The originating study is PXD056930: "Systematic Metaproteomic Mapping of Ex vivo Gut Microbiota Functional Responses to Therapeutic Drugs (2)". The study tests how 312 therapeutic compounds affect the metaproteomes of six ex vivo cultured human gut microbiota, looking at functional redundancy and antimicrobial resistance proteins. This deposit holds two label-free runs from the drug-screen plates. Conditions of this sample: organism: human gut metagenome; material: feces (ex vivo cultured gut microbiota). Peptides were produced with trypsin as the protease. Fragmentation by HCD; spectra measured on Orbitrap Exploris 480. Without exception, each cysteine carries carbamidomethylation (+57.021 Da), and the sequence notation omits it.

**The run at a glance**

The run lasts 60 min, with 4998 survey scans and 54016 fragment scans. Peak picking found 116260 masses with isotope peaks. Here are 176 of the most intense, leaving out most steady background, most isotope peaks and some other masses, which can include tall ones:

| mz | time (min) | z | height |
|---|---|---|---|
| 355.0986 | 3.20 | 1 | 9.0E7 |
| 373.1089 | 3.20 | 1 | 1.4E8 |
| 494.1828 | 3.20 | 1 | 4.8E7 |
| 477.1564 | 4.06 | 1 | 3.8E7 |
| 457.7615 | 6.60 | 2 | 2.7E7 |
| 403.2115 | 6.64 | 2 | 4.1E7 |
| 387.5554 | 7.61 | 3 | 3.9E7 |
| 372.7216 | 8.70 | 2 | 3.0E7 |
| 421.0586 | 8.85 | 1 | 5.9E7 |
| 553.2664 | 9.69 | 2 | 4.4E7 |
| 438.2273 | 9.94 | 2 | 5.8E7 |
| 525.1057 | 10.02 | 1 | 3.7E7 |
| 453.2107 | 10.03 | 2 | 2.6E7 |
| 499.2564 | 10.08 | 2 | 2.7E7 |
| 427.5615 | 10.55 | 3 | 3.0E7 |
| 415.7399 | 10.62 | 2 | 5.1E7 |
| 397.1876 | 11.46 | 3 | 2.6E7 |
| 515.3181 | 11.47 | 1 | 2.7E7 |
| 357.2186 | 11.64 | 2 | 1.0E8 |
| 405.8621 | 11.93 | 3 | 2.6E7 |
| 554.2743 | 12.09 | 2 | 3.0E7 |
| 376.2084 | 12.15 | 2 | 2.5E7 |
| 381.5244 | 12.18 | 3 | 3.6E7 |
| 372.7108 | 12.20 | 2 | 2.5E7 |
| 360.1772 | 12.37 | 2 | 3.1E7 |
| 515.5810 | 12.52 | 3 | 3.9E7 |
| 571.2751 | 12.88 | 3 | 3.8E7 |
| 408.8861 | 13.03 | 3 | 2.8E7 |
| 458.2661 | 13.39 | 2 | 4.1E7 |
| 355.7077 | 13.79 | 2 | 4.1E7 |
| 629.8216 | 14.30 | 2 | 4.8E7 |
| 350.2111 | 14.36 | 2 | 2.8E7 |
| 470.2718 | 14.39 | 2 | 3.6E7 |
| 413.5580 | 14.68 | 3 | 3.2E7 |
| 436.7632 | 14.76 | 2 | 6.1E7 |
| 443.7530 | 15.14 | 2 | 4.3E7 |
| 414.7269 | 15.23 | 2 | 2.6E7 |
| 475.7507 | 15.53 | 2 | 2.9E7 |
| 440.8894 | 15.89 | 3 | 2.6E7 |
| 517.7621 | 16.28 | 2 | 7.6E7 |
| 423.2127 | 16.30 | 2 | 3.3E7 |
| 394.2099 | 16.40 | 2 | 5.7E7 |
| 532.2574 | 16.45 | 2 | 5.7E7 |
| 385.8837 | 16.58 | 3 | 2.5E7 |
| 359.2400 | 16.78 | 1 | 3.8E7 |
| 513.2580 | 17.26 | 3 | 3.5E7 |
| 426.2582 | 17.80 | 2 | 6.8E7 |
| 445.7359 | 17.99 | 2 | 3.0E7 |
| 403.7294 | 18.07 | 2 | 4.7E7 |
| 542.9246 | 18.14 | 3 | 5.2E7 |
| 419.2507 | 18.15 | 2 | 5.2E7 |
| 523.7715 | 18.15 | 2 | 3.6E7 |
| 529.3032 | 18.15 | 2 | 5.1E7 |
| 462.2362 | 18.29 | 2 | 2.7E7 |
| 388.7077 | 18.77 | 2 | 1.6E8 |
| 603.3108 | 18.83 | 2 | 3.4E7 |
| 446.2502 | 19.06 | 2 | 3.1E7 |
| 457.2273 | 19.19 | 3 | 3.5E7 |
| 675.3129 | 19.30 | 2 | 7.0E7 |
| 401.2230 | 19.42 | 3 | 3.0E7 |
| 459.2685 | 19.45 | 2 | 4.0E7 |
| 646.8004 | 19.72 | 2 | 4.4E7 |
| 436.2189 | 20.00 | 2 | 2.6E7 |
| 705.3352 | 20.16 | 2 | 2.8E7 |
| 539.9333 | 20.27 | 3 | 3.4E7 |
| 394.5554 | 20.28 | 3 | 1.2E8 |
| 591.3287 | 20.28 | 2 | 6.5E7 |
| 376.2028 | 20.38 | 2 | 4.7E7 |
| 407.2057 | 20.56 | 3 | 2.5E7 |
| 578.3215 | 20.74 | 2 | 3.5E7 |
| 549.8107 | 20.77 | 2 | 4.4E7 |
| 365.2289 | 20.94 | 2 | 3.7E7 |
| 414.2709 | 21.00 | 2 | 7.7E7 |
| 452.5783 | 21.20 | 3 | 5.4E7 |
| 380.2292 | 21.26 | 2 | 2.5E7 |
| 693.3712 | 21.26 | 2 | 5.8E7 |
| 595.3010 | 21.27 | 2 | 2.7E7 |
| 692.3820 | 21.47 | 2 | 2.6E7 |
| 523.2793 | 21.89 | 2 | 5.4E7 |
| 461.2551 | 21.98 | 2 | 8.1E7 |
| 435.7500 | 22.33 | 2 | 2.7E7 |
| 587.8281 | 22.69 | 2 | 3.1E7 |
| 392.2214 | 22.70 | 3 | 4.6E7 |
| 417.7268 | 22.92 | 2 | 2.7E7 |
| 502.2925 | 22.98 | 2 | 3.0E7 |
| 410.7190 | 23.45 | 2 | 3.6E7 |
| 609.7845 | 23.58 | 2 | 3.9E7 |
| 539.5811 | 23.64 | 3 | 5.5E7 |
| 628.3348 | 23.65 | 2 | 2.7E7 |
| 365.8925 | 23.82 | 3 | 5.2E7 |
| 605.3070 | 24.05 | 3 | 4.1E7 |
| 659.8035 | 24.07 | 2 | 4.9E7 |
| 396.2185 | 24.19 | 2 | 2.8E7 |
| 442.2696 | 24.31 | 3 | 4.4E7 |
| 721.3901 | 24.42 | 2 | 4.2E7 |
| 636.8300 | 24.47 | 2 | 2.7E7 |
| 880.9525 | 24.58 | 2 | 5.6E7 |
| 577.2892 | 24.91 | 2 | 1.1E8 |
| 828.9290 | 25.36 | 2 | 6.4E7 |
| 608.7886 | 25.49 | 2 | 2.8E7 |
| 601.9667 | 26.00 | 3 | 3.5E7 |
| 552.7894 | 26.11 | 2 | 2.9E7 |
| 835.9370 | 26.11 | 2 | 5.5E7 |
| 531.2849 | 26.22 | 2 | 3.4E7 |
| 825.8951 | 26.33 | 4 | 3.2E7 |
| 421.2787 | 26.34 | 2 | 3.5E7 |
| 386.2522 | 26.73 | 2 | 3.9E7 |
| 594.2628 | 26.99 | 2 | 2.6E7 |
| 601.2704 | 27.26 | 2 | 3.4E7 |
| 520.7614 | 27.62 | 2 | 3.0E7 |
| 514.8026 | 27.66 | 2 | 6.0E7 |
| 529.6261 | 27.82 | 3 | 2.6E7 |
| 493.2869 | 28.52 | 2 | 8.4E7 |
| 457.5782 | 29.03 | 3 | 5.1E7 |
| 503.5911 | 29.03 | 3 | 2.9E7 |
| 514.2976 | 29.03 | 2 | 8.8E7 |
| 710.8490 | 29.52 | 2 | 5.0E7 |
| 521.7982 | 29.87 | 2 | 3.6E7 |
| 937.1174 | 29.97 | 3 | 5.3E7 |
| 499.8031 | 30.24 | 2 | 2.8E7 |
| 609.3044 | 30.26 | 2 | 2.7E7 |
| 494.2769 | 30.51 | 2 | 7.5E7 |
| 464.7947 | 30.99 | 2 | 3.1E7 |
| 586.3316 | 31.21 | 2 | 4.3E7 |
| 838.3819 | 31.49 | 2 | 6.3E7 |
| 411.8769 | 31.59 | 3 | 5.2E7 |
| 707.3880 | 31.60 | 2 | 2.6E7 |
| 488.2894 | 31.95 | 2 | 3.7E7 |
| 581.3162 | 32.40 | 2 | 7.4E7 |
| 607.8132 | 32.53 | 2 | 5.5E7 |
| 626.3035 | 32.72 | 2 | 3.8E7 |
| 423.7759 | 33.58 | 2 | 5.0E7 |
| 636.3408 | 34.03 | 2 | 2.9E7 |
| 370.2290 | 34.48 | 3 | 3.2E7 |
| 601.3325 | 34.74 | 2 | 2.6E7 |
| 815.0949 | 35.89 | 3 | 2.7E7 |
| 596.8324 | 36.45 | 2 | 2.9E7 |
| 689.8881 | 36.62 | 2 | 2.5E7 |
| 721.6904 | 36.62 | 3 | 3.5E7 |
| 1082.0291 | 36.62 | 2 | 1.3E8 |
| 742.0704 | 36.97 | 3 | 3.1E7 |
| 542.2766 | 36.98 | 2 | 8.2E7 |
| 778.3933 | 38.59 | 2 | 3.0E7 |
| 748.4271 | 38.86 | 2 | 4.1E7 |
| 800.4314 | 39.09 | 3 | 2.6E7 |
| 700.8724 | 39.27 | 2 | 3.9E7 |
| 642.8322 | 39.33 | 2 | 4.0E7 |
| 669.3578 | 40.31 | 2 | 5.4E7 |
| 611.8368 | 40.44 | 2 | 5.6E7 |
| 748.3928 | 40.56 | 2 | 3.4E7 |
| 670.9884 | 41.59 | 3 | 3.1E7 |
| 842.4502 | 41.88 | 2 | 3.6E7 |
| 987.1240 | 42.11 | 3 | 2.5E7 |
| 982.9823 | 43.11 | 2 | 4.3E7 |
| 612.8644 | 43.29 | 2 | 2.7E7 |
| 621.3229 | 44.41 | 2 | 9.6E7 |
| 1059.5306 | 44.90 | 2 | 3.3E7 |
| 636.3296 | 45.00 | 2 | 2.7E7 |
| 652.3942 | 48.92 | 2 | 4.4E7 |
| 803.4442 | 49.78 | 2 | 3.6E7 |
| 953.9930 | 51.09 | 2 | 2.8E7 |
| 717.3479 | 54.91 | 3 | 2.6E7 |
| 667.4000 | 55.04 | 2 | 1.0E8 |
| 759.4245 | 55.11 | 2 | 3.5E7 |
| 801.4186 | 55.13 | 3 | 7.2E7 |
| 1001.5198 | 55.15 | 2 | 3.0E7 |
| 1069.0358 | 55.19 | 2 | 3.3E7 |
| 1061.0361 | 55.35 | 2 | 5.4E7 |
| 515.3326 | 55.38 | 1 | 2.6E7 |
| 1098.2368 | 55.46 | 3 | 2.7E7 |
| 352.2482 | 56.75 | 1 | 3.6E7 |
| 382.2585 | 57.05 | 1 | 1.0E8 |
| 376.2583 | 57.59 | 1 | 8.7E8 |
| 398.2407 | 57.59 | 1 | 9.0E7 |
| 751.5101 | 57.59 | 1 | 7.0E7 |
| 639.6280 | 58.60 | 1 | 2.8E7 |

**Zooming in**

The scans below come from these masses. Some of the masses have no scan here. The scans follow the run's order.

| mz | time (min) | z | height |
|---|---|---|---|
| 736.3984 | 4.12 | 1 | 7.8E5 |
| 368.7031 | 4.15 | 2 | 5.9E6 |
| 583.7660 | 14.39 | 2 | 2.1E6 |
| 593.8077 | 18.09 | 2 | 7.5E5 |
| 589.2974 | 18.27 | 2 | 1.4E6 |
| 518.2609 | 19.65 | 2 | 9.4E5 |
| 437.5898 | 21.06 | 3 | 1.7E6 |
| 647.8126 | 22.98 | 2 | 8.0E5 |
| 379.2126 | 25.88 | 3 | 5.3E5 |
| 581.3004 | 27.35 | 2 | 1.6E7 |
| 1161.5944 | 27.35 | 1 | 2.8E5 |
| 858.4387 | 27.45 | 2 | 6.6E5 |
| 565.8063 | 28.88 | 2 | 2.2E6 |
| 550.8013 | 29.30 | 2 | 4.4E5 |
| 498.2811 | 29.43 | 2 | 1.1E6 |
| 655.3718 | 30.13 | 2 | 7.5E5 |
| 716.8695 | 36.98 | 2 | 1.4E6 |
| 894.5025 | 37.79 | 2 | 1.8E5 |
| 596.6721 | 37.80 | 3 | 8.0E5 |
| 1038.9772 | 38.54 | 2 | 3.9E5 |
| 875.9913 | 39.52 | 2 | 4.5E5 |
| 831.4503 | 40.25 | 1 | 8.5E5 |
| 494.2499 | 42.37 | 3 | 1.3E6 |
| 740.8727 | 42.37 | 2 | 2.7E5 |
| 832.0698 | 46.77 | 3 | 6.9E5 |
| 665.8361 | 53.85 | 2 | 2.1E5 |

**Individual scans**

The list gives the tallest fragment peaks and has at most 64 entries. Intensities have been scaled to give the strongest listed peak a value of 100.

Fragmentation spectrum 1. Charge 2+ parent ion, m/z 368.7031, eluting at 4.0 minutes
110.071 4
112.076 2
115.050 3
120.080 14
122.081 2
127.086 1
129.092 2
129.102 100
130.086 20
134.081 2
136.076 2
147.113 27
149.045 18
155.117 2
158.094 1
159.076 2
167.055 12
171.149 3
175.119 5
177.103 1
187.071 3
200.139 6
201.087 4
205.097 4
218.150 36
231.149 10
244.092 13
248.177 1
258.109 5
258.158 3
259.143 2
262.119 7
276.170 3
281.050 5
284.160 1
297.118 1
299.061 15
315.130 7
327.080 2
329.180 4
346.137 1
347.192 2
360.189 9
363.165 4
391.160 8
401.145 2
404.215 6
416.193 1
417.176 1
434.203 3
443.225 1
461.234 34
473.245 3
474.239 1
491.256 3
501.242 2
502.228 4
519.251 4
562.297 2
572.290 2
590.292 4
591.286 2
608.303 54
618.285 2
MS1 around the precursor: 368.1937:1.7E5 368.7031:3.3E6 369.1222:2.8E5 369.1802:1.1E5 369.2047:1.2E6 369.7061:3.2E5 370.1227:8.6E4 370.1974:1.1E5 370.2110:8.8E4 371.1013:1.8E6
Marked peaks: {"int. GG": 115.050, "Imm-F": 120.080, "y1-H2O": 129.102, "y1-NH3": 130.086, "y1": 147.113, "int. GE-CO": 159.076, "int. FG-CO": 177.103, "int. GE": 187.071, "y2-H2O": 200.139, "int. EA": 201.087, "int. FG": 205.097, "y2": 218.150, "int. GGE": 244.092, "a2": 248.177, "int. GEA": 258.109, "b2-H2O": 258.158, "b2-NH3": 259.143, "int. FGG": 262.119, "b2": 276.170, "int. GGEA": 315.130, "y3-H2O": 329.180, "y3": 347.192, "precursor-NH3(2+)": 360.189, "int. FGGE": 391.160, "y4": 404.215, "y5-H2O": 443.225, "y5": 461.234, "b5-H2O": 501.242, "b5-NH3": 502.228, "b5": 519.251, "a6": 562.297, "b6": 590.292, "y6": 608.303}
Proposed sequence: KFGGEAK [99%]

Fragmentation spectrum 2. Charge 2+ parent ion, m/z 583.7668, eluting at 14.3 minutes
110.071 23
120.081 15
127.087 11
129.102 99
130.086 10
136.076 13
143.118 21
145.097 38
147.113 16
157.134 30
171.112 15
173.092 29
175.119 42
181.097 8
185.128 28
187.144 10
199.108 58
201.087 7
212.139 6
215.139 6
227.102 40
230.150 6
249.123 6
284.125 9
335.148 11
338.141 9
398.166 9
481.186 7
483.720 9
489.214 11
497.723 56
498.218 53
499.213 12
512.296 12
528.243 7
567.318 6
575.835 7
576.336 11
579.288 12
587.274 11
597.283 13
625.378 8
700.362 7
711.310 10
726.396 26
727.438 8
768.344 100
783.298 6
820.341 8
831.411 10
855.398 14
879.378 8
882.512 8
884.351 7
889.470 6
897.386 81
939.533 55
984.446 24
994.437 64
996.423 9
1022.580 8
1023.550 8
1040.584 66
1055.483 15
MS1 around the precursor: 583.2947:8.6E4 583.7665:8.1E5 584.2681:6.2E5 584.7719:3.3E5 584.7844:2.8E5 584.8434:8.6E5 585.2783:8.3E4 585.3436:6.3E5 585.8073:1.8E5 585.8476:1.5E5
Marked peaks: {"Imm-Y": 136.076, "a2": 145.097, "b2": 173.092, "y1": 175.119, "int. PEG": 284.125, "y2": 335.148, "int. PEGN": 398.166, "y3-NH3": 481.186, "y8-NH3(2+)": 489.214, "y8(2+)": 497.723, "y4": 597.283, "y6": 768.344, "y7-H2O": 879.378, "y7": 897.386, "y8": 994.437}
Proposed sequence: ATPEGNVYCR [99%]

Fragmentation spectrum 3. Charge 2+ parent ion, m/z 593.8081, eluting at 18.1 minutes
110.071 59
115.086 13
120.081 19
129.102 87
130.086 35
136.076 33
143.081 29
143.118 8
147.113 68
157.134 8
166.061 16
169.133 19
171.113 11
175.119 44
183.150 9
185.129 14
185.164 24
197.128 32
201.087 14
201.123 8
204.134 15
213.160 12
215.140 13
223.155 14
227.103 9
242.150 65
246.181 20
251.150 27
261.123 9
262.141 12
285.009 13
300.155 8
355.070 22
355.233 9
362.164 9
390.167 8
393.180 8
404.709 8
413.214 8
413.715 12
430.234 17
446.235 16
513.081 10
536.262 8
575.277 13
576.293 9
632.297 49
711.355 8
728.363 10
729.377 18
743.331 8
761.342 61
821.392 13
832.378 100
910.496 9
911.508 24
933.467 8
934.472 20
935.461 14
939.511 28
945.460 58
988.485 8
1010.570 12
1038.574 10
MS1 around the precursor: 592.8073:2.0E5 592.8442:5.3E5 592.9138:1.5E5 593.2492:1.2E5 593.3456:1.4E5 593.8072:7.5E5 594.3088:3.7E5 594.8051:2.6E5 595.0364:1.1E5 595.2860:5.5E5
Marked peaks: {"a2": 115.086, "b2": 143.081, "y1": 175.119, "b3": 242.150, "b4": 355.233, "y4": 446.235, "y5": 575.277, "y6": 632.297, "y7-H2O": 743.331, "y7": 761.342, "y8": 832.378, "y9": 945.460}
Proposed sequence: AAVLAEGEAAER [99%]

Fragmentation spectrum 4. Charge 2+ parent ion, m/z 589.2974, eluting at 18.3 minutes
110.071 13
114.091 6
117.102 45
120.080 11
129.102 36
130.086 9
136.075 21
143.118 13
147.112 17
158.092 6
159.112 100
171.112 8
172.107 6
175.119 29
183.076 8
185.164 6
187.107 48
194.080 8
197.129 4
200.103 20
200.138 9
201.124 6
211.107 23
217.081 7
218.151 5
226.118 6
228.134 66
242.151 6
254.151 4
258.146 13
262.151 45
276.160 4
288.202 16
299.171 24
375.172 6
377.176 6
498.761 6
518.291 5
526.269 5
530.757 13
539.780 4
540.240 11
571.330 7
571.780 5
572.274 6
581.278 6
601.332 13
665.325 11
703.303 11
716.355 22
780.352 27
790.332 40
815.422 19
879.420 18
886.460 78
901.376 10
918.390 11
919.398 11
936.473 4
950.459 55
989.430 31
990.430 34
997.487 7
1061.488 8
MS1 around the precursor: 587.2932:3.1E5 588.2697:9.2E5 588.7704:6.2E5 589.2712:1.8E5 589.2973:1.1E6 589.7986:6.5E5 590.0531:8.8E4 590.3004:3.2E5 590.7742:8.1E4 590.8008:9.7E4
Marked peaks: {"y1-NH3": 158.092, "y1": 175.119, "a2": 200.138, "b2-NH3": 211.107, "b2": 228.134, "y2": 288.202, "b3": 299.171, "y4": 518.291, "y9-H2O(2+)": 530.757, "y5-CH4SO": 601.332, "y5": 665.325, "y6-CH4SO": 716.355, "y6": 780.352, "y7-CH4SO": 815.422, "y7": 879.420, "y8-CH4SO": 886.460, "y8": 950.459, "y9-NH3": 1061.488}
Proposed sequence: VQAVDM[+15.9949]TELR [99%]
Likely also present: SVAQSYYDSR, charge 2, m/z 588.27; its peaks: b2 187.107, b3 258.146, y2 262.151, y3 377.176, y4 540.240, y5 703.303, y6 790.332, y7 918.390, y8 989.430

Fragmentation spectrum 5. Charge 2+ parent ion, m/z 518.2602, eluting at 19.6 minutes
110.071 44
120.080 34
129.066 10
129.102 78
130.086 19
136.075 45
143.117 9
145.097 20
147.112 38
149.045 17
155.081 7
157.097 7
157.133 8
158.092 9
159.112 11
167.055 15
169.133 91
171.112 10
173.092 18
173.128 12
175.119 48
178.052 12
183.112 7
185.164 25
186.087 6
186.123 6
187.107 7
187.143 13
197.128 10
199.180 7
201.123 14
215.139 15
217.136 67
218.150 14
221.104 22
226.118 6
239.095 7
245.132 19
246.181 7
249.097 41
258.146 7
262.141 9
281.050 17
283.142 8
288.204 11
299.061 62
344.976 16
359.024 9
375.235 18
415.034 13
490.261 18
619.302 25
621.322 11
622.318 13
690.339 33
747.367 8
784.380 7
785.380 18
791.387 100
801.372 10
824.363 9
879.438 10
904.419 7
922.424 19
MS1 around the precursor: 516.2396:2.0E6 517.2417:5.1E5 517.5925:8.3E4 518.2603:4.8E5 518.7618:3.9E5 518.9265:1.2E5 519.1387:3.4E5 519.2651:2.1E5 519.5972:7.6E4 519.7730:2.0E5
Marked peaks: {"y1-NH3": 158.092, "y1": 175.119, "a2": 217.136, "b2": 245.132, "y3": 375.235, "y4": 490.261, "y5": 619.302, "y6": 690.339, "y7": 791.387, "y8-H2O": 904.419, "y8": 922.424}
Proposed sequence: LMTAEDVTR [99%]

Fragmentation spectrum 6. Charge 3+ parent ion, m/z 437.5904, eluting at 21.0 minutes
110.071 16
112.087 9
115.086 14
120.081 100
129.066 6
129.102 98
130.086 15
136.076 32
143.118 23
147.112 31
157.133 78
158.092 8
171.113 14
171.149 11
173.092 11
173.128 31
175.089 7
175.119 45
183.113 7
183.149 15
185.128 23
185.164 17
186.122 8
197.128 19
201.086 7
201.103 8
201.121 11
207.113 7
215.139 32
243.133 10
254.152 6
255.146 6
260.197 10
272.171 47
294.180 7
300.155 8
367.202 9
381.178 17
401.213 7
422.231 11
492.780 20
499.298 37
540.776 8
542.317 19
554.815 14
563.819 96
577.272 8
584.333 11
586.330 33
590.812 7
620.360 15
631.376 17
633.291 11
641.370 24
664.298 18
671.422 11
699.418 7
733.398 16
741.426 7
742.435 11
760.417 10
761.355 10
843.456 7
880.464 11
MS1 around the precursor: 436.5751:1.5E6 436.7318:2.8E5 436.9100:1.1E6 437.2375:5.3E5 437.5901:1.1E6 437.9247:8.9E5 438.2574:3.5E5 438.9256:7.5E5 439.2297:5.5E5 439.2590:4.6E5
Marked peaks: {"Imm-R-NH3": 112.087, "a2": 157.133, "y1-NH3": 158.092, "y1": 175.119, "b2": 185.128, "y9(2+)": 499.298, "y10-H2O(2+)": 554.815, "y10(2+)": 563.819, "y11(2+)": 620.360, "y6": 641.370}
Proposed sequence: ALESLRPVAQAR [90%]
Likely also present: KVAEFFGKEPR, charge 3, m/z 436.57; its peaks: y2 272.171, y3 401.213, y5 586.330, y6 733.398, y7 880.464

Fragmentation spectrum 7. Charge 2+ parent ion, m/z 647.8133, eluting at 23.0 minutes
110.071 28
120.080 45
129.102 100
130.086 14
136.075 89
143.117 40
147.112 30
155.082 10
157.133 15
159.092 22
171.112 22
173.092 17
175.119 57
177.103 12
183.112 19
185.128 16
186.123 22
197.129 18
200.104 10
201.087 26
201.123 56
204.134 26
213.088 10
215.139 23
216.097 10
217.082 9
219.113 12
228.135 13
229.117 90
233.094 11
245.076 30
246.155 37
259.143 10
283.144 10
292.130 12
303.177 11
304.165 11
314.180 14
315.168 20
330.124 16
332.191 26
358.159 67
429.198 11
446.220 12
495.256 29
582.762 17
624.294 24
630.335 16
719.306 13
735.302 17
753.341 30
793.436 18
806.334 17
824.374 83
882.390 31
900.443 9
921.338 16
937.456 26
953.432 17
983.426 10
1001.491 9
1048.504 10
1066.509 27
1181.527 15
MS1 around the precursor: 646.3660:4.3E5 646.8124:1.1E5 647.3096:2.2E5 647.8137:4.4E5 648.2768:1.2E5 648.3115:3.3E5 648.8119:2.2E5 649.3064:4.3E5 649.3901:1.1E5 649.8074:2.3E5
Marked peaks: {"y1-H2O": 129.102, "y1-NH3": 130.086, "Imm-Y": 136.075, "y1": 147.112, "int. IA-CO": 157.133, "int. AE-CO": 173.092, "int. IA": 185.128, "y2-H2O": 186.123, "int. AE": 201.087, "a2": 201.123, "y2": 204.134, "int. DE-CO": 217.082, "b2": 229.117, "int. DE": 245.076, "int. YQ": 292.130, "y3-H2O": 314.180, "y3-NH3": 315.168, "y3": 332.191, "b3": 358.159, "int. DEIA": 429.198, "y4": 495.256, "y10-NH3(2+)": 582.762, "y5": 624.294, "y6": 753.341, "y7": 824.374, "y8": 937.456, "y9-H2O": 1048.504, "y9": 1066.509, "y10": 1181.527}
Proposed sequence: LDEIAEEYQGK [99%]

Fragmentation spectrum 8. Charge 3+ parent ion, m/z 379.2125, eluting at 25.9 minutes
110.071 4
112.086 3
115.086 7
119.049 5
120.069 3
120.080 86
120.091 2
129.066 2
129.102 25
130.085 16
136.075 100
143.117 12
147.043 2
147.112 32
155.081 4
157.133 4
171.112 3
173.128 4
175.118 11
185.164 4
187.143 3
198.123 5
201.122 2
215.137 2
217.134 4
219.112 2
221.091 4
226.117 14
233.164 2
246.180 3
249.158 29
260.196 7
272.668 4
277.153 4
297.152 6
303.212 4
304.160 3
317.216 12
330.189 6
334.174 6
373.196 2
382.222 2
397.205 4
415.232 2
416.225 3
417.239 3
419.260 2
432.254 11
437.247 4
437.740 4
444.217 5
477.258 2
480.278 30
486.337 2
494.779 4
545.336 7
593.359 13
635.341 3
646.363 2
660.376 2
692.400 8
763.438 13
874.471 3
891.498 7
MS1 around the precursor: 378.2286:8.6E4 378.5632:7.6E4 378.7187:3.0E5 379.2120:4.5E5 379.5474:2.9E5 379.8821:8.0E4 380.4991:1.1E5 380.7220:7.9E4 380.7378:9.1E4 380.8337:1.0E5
Marked peaks: {"Imm-R-NH3": 112.086, "Imm-F": 120.080, "y1-H2O": 129.102, "y1-NH3": 130.085, "y1": 147.112, "a2": 217.134, "int. PQA": 297.152, "y2": 303.212, "y8(3+)": 330.189, "y6(2+)": 382.222, "y3-NH3": 415.232, "a4": 416.225, "y3": 432.254, "y7-H2O(2+)": 437.247, "y7-NH3(2+)": 437.740, "b4": 444.217, "y8(2+)": 494.779, "y4": 545.336, "y5": 692.400, "y6": 763.438, "y7-NH3": 874.471, "y7": 891.498}
Proposed sequence: FPQAFIERK [99%]

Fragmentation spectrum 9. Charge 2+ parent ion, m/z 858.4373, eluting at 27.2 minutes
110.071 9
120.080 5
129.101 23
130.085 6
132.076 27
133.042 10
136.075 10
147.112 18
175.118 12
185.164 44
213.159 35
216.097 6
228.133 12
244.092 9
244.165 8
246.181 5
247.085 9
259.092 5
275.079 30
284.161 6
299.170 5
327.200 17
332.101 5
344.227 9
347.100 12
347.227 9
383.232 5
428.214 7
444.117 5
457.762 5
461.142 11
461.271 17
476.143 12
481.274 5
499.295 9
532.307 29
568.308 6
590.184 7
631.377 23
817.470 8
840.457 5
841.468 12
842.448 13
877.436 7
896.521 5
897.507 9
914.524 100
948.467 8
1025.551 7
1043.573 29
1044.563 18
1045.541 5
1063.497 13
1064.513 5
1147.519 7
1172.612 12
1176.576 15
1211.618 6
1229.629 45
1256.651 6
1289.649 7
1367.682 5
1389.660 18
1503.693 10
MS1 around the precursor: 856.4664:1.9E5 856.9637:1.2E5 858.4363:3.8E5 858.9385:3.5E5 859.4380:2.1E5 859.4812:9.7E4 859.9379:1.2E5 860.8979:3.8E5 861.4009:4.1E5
Marked peaks: {"y1-H2O": 129.101, "y1-NH3": 130.085, "Imm-C(cam)": 133.042, "y1": 147.112, "a2": 185.164, "b2": 213.159, "int. NT": 216.097, "int. LN": 228.133, "y2": 246.181, "int. NC-CO": 247.085, "int. EE": 259.092, "int. NC": 275.079, "int. PSV": 284.161, "b3": 327.200, "int. NCG": 332.101, "int. CGE": 347.100, "y3": 347.227, "y9(2+)": 457.762, "int. NCGE": 461.142, "y4": 461.271, "int. CGEE": 476.143, "y5": 532.307, "int. PSVVAN": 568.308, "y6": 631.377, "y8": 817.470, "y9-H2O": 896.521, "y9-NH3": 897.507, "y9": 914.524, "y10-H2O": 1025.551, "y10": 1043.573, "y11": 1172.612, "y12-H2O": 1211.618, "y12": 1229.629, "y13": 1389.660, "y14": 1503.693}
Proposed sequence: VLNCGEEPSVVANTVK [99%]

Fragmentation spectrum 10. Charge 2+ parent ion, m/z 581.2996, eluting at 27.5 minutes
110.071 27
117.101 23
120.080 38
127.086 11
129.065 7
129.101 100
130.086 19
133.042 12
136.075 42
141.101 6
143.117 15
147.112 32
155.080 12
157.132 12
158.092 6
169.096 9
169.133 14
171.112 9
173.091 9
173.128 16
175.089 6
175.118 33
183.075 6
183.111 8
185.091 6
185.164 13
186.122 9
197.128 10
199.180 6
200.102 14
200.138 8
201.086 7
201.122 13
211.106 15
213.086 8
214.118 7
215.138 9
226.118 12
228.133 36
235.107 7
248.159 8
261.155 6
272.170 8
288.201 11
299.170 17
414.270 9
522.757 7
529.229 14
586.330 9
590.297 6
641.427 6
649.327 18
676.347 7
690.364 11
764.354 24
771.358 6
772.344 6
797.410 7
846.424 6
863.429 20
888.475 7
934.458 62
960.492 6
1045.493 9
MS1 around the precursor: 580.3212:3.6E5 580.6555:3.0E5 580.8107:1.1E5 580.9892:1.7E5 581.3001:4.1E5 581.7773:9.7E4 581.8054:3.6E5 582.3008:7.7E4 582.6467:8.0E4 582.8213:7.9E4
Relative to scan 4, this peptide measures about 16.00 Da lighter. Recurring here: scan 4's b2, b3, y1 and y2. Moved by the same mass: that scan's y5 to 649.327, y6 to 764.354, y7 to 863.429, y8 to 934.458.
Marked peaks: {"y1-NH3": 158.092, "y1": 175.118, "a2": 200.138, "b2-NH3": 211.106, "b2": 228.133, "y2": 288.201, "b3": 299.170, "y9-H2O(2+)": 522.757, "y5": 649.327, "y6": 764.354, "y7": 863.429, "y8": 934.458, "y9-NH3": 1045.493}
Proposed sequence: VQAVDMTELR [99%]

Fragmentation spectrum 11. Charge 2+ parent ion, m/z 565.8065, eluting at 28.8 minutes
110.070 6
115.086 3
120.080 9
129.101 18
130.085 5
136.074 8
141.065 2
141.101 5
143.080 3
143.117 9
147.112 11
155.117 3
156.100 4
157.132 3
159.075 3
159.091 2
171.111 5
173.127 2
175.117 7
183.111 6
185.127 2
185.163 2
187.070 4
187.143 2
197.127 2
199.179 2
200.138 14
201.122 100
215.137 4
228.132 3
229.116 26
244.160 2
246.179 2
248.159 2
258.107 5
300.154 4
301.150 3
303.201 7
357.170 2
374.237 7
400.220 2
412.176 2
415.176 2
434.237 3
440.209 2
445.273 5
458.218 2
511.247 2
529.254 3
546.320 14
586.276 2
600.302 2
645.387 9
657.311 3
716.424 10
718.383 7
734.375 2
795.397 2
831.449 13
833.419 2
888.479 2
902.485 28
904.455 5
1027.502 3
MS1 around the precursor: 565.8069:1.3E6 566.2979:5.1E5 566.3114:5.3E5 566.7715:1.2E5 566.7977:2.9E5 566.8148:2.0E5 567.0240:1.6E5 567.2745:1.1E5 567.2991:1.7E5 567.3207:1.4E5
Marked peaks: {"int. AA-CO": 115.086, "y1-H2O": 129.101, "y1-NH3": 130.085, "int. AA": 143.080, "int. AV-CO": 143.117, "y1": 147.112, "int. IA-CO": 157.132, "int. AD-CO": 159.075, "int. AV": 171.111, "int. IA": 185.127, "int. AD": 187.070, "a2": 201.122, "int. AGV": 228.132, "b2": 229.116, "y2": 246.179, "int. ADA": 258.107, "b3": 300.154, "int. TAAG": 301.150, "y3": 303.201, "y4": 374.237, "b4": 415.176, "y5": 445.273, "y6": 546.320, "y7": 645.387, "y8": 716.424, "y9": 831.449, "y10": 902.485}
Proposed sequence: DIADAVTAAGVK [99%]

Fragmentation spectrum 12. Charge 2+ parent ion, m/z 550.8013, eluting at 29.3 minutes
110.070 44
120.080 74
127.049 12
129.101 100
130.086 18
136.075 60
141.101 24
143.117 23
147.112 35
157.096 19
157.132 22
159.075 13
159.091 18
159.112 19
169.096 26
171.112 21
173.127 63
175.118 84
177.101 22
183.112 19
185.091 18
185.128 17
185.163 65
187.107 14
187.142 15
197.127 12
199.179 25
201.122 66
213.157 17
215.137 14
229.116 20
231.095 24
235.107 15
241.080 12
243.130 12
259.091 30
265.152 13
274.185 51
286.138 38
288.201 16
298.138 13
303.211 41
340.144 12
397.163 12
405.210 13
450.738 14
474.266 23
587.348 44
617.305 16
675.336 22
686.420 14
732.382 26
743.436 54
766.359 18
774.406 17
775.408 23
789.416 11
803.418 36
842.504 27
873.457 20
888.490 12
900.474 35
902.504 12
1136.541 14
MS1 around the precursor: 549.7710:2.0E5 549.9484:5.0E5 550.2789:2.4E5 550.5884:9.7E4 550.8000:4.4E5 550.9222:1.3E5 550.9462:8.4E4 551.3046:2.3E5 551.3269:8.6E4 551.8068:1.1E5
Marked peaks: {"y1": 175.118, "a2": 231.095, "b2-H2O": 241.080, "b2": 259.091, "y2": 274.185, "int. EVG": 286.138, "b3-H2O": 340.144, "y4": 474.266, "y5": 587.348, "y6": 686.420, "y7": 743.436, "y8": 842.504}
Proposed sequence: EEVGVLEAVR [99%]

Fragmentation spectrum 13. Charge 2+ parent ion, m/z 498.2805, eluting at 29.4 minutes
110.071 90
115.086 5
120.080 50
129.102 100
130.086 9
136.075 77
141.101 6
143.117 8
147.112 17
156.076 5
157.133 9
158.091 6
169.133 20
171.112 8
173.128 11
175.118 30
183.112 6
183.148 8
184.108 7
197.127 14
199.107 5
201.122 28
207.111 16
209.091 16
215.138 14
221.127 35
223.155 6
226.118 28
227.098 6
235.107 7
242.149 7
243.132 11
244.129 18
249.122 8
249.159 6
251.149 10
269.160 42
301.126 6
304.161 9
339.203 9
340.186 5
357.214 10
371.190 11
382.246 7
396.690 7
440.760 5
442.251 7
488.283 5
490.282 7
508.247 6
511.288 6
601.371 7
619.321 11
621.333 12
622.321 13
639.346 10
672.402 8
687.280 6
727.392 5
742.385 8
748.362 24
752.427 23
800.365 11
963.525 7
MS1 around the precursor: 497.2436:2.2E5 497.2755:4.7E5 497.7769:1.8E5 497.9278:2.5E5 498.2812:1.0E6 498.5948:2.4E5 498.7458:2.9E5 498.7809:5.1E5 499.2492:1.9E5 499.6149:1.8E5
Marked peaks: {"Imm-H": 110.071, "b2-H2O": 226.118, "b2-NH3": 227.098, "b2": 244.129, "y2-H2O": 251.149, "y2": 269.160, "b3-H2O": 339.203, "b3-NH3": 340.186, "b3": 357.214, "int. LQE": 371.190, "y3": 382.246, "y7(2+)": 440.760, "int. QELH": 508.247, "y4": 511.288, "y5-H2O": 621.333, "y5-NH3": 622.321, "y5": 639.346, "b6": 727.392, "y6": 752.427}
Proposed sequence: DKLQELHI [99%]

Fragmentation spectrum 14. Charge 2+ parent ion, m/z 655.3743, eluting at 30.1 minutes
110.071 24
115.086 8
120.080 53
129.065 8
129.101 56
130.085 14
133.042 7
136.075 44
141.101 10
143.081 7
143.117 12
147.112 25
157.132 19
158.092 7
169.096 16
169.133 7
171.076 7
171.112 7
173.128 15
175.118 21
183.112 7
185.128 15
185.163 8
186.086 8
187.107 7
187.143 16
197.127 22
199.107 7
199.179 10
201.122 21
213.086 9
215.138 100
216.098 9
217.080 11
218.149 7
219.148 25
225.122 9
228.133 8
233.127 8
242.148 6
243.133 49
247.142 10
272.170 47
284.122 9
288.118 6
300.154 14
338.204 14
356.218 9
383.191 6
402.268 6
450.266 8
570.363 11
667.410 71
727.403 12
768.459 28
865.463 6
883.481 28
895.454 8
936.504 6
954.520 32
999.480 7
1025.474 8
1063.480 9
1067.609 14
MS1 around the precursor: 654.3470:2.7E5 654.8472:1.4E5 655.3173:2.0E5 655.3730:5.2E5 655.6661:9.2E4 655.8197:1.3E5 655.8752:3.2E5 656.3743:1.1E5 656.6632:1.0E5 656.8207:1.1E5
Marked peaks: {"int. AA-CO": 115.086, "y1-H2O": 129.101, "y1-NH3": 130.085, "int. PA-CO": 141.101, "int. AA": 143.081, "y1": 147.112, "int. LA-CO": 157.132, "int. PA": 169.096, "int. TP-CO": 171.112, "int. LA": 185.128, "int. TP": 199.107, "y2-NH3": 201.122, "a2": 215.138, "int. DT": 217.080, "y2": 218.149, "b2-H2O": 225.122, "b2": 243.133, "int. ADT": 288.118, "int. LAD": 300.154, "b3-H2O": 338.204, "b3": 356.218, "y4": 402.268, "int. PPALA": 450.266, "y6": 570.363, "y7": 667.410, "y8": 768.459, "y9-H2O": 865.463, "y9": 883.481, "y10-H2O": 936.504, "y10": 954.520, "y11": 1067.609}
Proposed sequence: EILADTPPALAAK [99%]

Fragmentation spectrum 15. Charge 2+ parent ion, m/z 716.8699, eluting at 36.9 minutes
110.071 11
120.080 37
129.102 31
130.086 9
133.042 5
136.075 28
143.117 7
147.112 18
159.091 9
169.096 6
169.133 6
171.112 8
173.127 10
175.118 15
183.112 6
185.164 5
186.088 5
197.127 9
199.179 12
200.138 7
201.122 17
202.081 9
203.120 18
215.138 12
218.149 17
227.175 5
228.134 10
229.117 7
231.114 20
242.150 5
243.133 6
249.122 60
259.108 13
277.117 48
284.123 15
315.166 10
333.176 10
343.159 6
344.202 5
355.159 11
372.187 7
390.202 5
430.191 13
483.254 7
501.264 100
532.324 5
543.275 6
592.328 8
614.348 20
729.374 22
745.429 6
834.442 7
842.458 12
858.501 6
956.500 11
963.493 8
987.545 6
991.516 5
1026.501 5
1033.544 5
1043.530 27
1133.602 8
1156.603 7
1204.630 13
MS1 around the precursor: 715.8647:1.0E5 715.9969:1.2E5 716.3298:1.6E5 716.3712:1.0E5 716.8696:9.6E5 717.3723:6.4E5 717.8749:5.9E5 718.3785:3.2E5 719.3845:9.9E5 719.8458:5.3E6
Marked peaks: {"Imm-F": 120.080, "y1-H2O": 129.102, "y1-NH3": 130.086, "y1": 147.112, "int. PA": 169.096, "y2-H2O": 200.138, "y2-NH3": 201.122, "int. SN": 202.081, "y2": 218.149, "int. NL": 228.134, "int. LD": 229.117, "a2": 249.122, "b2-H2O": 259.108, "b2": 277.117, "int. PAD": 284.123, "y3-H2O": 315.166, "y3": 333.176, "int. NLD": 343.159, "int. PADA": 355.159, "b3-H2O": 372.187, "b3": 390.202, "int. SNLD": 430.191, "y5-H2O": 483.254, "y5": 501.264, "y6": 614.348, "y7": 729.374, "y8": 842.458, "y9": 956.500, "y10-NH3": 1026.501, "y10": 1043.530}
Proposed sequence: EFISNLDIPADAK [99%]

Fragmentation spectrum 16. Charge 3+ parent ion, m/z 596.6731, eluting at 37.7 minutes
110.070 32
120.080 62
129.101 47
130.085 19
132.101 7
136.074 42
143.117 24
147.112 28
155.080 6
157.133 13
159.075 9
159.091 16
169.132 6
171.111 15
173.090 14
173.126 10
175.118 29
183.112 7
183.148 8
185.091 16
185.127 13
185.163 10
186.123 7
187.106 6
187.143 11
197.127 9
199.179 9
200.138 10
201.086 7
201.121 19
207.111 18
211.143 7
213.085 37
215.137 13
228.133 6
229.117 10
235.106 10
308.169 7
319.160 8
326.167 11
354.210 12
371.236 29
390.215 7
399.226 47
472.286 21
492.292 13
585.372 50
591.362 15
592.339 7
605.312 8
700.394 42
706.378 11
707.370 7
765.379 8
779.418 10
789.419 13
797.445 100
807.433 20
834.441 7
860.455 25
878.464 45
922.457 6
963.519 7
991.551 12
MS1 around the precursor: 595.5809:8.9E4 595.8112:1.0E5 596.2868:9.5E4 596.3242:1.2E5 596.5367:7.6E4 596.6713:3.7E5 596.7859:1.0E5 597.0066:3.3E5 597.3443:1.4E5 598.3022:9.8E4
Marked peaks: {"Imm-H": 110.070, "int. AV-CO": 143.117, "int. TA-H2O": 155.080, "a2": 157.133, "int. PV-CO": 169.132, "int. AV": 171.111, "int. TA": 173.090, "y1": 175.118, "int. LP-CO": 183.148, "int. PD-CO": 185.091, "b2": 185.127, "y3(2+)": 186.123, "int. LT-CO": 187.143, "int. PV": 197.127, "int. DL-CO": 201.121, "int. LP": 211.143, "int. PD": 213.085, "int. LT": 215.137, "y4-NH3(2+)": 228.133, "int. DL": 229.117, "int. VAH": 308.169, "int. LPD": 326.167, "y3-NH3": 354.210, "y3": 371.236, "y7-H2O(2+)": 390.215, "y7(2+)": 399.226, "y4": 472.286, "b5": 492.292, "y5": 585.372, "b6": 591.362, "y6": 700.394, "b7": 706.378, "b8-H2O": 789.419, "y7": 797.445, "b8": 807.433, "b9-H2O": 860.455, "b9": 878.464, "b10": 991.551}
Proposed sequence: LAVAHVDTALPDLTPVR [99%]

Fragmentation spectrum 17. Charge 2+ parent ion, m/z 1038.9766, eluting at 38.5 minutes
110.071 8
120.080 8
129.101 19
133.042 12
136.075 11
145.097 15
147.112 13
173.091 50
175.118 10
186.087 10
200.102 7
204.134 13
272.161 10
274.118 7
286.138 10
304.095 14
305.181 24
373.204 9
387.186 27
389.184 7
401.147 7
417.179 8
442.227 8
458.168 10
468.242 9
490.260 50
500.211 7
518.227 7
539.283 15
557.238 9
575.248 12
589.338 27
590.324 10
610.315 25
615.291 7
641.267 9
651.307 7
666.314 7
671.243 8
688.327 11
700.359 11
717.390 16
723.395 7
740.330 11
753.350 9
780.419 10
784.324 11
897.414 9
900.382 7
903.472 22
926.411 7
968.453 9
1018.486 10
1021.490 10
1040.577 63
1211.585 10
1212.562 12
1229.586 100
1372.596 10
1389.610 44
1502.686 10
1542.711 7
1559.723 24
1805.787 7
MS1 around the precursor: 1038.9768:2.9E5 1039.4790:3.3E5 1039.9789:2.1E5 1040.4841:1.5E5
Marked peaks: {"y1-H2O": 129.101, "Imm-C(cam)": 133.042, "a2": 145.097, "y1": 147.112, "b2": 173.091, "int. GQ": 186.087, "y2": 204.134, "b3": 272.161, "int. AVD": 286.138, "int. DMG": 304.095, "y3": 305.181, "b4": 387.186, "int. AVDM": 417.179, "y5": 490.260, "b5-H2O": 500.211, "b5": 518.227, "b6-H2O": 557.238, "b6": 575.248, "y6": 589.338, "y11(2+)": 615.291, "int. PNDWQ": 641.267, "b7": 688.327, "y7-NH3": 700.359, "y7": 717.390, "int. PNDWQV": 740.330, "y8": 903.472, "y9": 1018.486, "y11-H2O": 1211.585, "y11-NH3": 1212.562, "y11": 1229.586, "y12-NH3": 1372.596, "y12": 1389.610, "y13": 1502.686, "y14-NH3": 1542.711, "y14": 1559.723, "y16": 1805.787}
Proposed sequence: TAVDMGLCPNDWQVGQTGK [99%]

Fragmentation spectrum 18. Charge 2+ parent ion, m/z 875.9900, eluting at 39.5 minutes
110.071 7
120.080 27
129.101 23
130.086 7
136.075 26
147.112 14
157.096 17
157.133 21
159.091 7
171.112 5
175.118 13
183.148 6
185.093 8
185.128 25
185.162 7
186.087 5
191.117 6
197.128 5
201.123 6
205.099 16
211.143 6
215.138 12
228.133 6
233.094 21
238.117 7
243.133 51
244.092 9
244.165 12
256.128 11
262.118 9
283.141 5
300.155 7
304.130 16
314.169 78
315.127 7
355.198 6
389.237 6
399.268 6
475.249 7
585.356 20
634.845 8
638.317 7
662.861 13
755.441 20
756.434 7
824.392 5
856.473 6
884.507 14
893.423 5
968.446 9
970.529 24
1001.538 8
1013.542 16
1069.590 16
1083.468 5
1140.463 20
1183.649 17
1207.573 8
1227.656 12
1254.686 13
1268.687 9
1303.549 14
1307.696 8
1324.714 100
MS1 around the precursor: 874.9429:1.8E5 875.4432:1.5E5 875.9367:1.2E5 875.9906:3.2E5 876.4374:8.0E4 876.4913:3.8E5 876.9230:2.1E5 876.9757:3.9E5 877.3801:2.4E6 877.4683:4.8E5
Marked peaks: {"y1": 175.118, "a2": 215.138, "int. PSA-H2O": 238.117, "b2": 243.133, "int. PSA": 256.128, "b3": 314.169, "int. PSAV": 355.198, "y12(2+)": 662.861, "y6": 755.441, "y8": 970.529, "y9": 1069.590, "y11": 1227.656, "y12-NH3": 1307.696, "y12": 1324.714}
Proposed sequence: LEALPSAVNTPELQIR [99%]

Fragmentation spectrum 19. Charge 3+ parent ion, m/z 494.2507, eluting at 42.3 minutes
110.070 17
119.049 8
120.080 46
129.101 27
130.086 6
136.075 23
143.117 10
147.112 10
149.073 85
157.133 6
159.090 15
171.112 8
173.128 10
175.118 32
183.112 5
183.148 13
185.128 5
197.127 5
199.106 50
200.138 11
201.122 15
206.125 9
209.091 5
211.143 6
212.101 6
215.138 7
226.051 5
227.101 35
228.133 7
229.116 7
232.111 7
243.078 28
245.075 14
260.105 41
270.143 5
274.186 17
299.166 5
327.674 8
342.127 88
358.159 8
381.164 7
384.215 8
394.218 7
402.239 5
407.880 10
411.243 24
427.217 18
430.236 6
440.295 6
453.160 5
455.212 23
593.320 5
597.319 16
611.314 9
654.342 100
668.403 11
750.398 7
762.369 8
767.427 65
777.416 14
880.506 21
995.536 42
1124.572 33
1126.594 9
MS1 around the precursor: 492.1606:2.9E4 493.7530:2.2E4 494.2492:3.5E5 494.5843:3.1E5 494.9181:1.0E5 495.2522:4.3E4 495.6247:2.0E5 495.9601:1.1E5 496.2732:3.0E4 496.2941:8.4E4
Marked peaks: {"Imm-H": 110.070, "int. LG-CO": 143.117, "Imm-W": 159.090, "int. LG": 171.112, "y1": 175.118, "int. PE-CO": 199.106, "int. DI-CO": 201.122, "y3(2+)": 206.125, "int. PE-H2O": 209.091, "int. PE": 227.101, "int. DI": 229.116, "a2": 232.111, "b2-NH3": 243.078, "int. ED": 245.075, "b2": 260.105, "y2": 274.186, "y4(2+)": 299.166, "y5(2+)": 327.674, "int. PED": 342.127, "int. EDI": 358.159, "int. GWH": 381.164, "y6(2+)": 384.215, "y3-NH3": 394.218, "y10(3+)": 407.880, "y3": 411.243, "int. PEDI": 455.212, "y4": 597.319, "y10(2+)": 611.314, "y5": 654.342, "y6-NH3": 750.398, "y6": 767.427, "y7": 880.506, "y8": 995.536, "y9": 1124.572}
Proposed sequence: MQPEDILGWHVR [99%]

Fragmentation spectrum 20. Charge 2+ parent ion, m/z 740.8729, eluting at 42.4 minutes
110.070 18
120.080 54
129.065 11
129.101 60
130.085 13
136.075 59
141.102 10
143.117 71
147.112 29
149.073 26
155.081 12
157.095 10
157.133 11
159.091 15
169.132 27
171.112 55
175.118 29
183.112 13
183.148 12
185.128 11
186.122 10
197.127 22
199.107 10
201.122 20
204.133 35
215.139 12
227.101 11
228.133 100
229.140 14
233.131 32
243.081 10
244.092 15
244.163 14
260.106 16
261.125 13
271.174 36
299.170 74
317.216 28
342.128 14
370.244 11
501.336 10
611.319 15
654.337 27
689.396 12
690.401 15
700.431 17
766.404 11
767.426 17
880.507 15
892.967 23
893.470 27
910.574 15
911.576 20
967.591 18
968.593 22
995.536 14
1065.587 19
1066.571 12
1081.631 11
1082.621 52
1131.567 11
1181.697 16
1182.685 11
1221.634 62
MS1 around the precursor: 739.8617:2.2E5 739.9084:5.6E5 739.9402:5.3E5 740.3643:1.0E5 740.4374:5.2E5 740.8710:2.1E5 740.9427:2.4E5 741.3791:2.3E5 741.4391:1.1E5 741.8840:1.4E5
The same neutral mass as scan 19, at another charge and at about the same time. Shared peaks include that scan's b2, y1, y5, y6, y7, y8 and y10(2+).
Marked peaks: {"Imm-H": 110.070, "Imm-W": 159.091, "y1": 175.118, "b2-NH3": 243.081, "b2": 260.106, "y10(2+)": 611.319, "y5": 654.337, "y6": 767.426, "y7": 880.507, "y8": 995.536, "y10": 1221.634}
Proposed sequence: MQPEDILGWHVR [99%]
Likely also present: AVGAVNGPIAQAILGK, charge 2, m/z 739.94; its peaks: y1 147.112, b2 171.112, y2 204.133, b3 228.133, b4 299.170, y3 317.216, y5 501.336, y7 700.431, y10 967.591, y11 1081.631

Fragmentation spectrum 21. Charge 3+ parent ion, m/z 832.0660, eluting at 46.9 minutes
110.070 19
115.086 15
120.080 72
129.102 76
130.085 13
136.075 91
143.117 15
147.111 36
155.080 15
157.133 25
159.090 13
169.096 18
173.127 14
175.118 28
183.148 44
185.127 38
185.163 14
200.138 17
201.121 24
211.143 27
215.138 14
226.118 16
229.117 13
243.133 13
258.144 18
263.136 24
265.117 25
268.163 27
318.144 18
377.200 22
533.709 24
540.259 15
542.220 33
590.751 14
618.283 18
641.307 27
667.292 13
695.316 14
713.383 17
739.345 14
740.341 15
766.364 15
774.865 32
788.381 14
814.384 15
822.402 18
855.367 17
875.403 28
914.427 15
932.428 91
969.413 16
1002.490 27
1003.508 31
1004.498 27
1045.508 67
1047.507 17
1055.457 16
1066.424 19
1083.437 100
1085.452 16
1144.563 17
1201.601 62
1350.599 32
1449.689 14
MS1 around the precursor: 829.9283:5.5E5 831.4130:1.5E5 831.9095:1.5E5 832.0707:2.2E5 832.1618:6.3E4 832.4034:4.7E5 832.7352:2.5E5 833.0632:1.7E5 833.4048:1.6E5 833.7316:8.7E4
Marked peaks: {"Imm-F": 120.080, "y1-H2O": 129.102, "y1-NH3": 130.085, "Imm-Y": 136.075, "y1": 147.111, "int. PL-CO": 183.148, "int. PL": 211.143, "y2-H2O": 258.144, "int. TY": 265.117, "int. PLG": 268.163, "y3": 377.200, "b8-NH3(2+)": 533.709, "y4": 540.259, "b8(2+)": 542.220, "b9(2+)": 590.751, "y5": 641.307, "b11-NH3(2+)": 667.292, "b5": 740.341, "y6": 788.381, "b6": 855.367, "y7": 875.403, "y8-H2O": 914.427, "y8": 932.428, "b7": 969.413, "y9": 1045.508, "b8-NH3": 1066.424, "b8": 1083.437, "y10": 1144.563, "y11": 1201.601, "b11": 1350.599, "b12": 1449.689}
Proposed sequence: YRYEQDNNPLGVIGSFTYTEK [99%]

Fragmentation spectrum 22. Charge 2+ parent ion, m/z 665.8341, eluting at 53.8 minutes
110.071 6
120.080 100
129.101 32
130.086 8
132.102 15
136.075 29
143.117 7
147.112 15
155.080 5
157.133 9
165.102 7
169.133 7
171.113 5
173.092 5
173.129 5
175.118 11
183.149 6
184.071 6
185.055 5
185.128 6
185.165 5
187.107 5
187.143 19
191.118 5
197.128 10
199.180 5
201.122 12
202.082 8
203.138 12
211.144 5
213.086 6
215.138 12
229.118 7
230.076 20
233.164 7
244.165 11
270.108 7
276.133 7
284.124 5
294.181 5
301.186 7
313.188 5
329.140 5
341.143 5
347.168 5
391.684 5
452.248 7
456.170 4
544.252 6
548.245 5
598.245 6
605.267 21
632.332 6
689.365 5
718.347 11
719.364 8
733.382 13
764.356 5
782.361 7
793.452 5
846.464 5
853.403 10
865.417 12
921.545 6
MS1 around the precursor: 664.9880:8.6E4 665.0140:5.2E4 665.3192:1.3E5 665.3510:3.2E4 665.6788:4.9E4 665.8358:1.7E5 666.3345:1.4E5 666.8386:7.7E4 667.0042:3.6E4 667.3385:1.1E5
Marked peaks: {"Imm-F": 120.080, "y1": 132.102, "b2": 155.080, "y2-H2O": 185.128, "y2": 203.138, "b3": 270.108, "int. PDA": 284.124, "y3-H2O": 313.188, "b4": 341.143, "int. AFQ": 347.168, "b5": 456.170, "b7": 598.245, "b9-H2O": 764.356, "b9": 782.361, "b10": 853.403}
Proposed sequence: GPDADAALAAFQAL [99%]

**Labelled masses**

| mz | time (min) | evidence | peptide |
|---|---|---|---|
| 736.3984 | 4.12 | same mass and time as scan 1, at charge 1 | KFGGEAK |
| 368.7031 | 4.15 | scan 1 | KFGGEAK |
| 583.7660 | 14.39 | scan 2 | ATPEGNVYCR |
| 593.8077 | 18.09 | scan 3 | AAVLAEGEAAER |
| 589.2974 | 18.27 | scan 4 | VQAVDM[+15.9949]TELR |
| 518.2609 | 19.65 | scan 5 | LMTAEDVTR |
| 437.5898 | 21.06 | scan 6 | ALESLRPVAQAR |
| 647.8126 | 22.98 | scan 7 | LDEIAEEYQGK |
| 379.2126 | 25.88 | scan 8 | FPQAFIERK |
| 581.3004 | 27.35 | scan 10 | VQAVDMTELR |
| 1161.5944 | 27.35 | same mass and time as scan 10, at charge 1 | VQAVDMTELR |
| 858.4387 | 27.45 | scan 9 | VLNCGEEPSVVANTVK |
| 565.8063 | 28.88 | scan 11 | DIADAVTAAGVK |
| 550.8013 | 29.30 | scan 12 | EEVGVLEAVR |
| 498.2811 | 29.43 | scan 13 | DKLQELHI |
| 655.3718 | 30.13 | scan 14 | EILADTPPALAAK |
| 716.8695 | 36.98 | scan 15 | EFISNLDIPADAK |
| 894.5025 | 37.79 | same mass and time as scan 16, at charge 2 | LAVAHVDTALPDLTPVR |
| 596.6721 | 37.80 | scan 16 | LAVAHVDTALPDLTPVR |
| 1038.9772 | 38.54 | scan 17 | TAVDMGLCPNDWQVGQTGK |
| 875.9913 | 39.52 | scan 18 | LEALPSAVNTPELQIR |
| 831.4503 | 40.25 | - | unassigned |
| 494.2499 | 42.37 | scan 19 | MQPEDILGWHVR |
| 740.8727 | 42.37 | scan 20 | MQPEDILGWHVR |
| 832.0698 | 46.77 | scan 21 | YRYEQDNNPLGVIGSFTYTEK |
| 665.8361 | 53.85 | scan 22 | GPDADAALAAFQAL |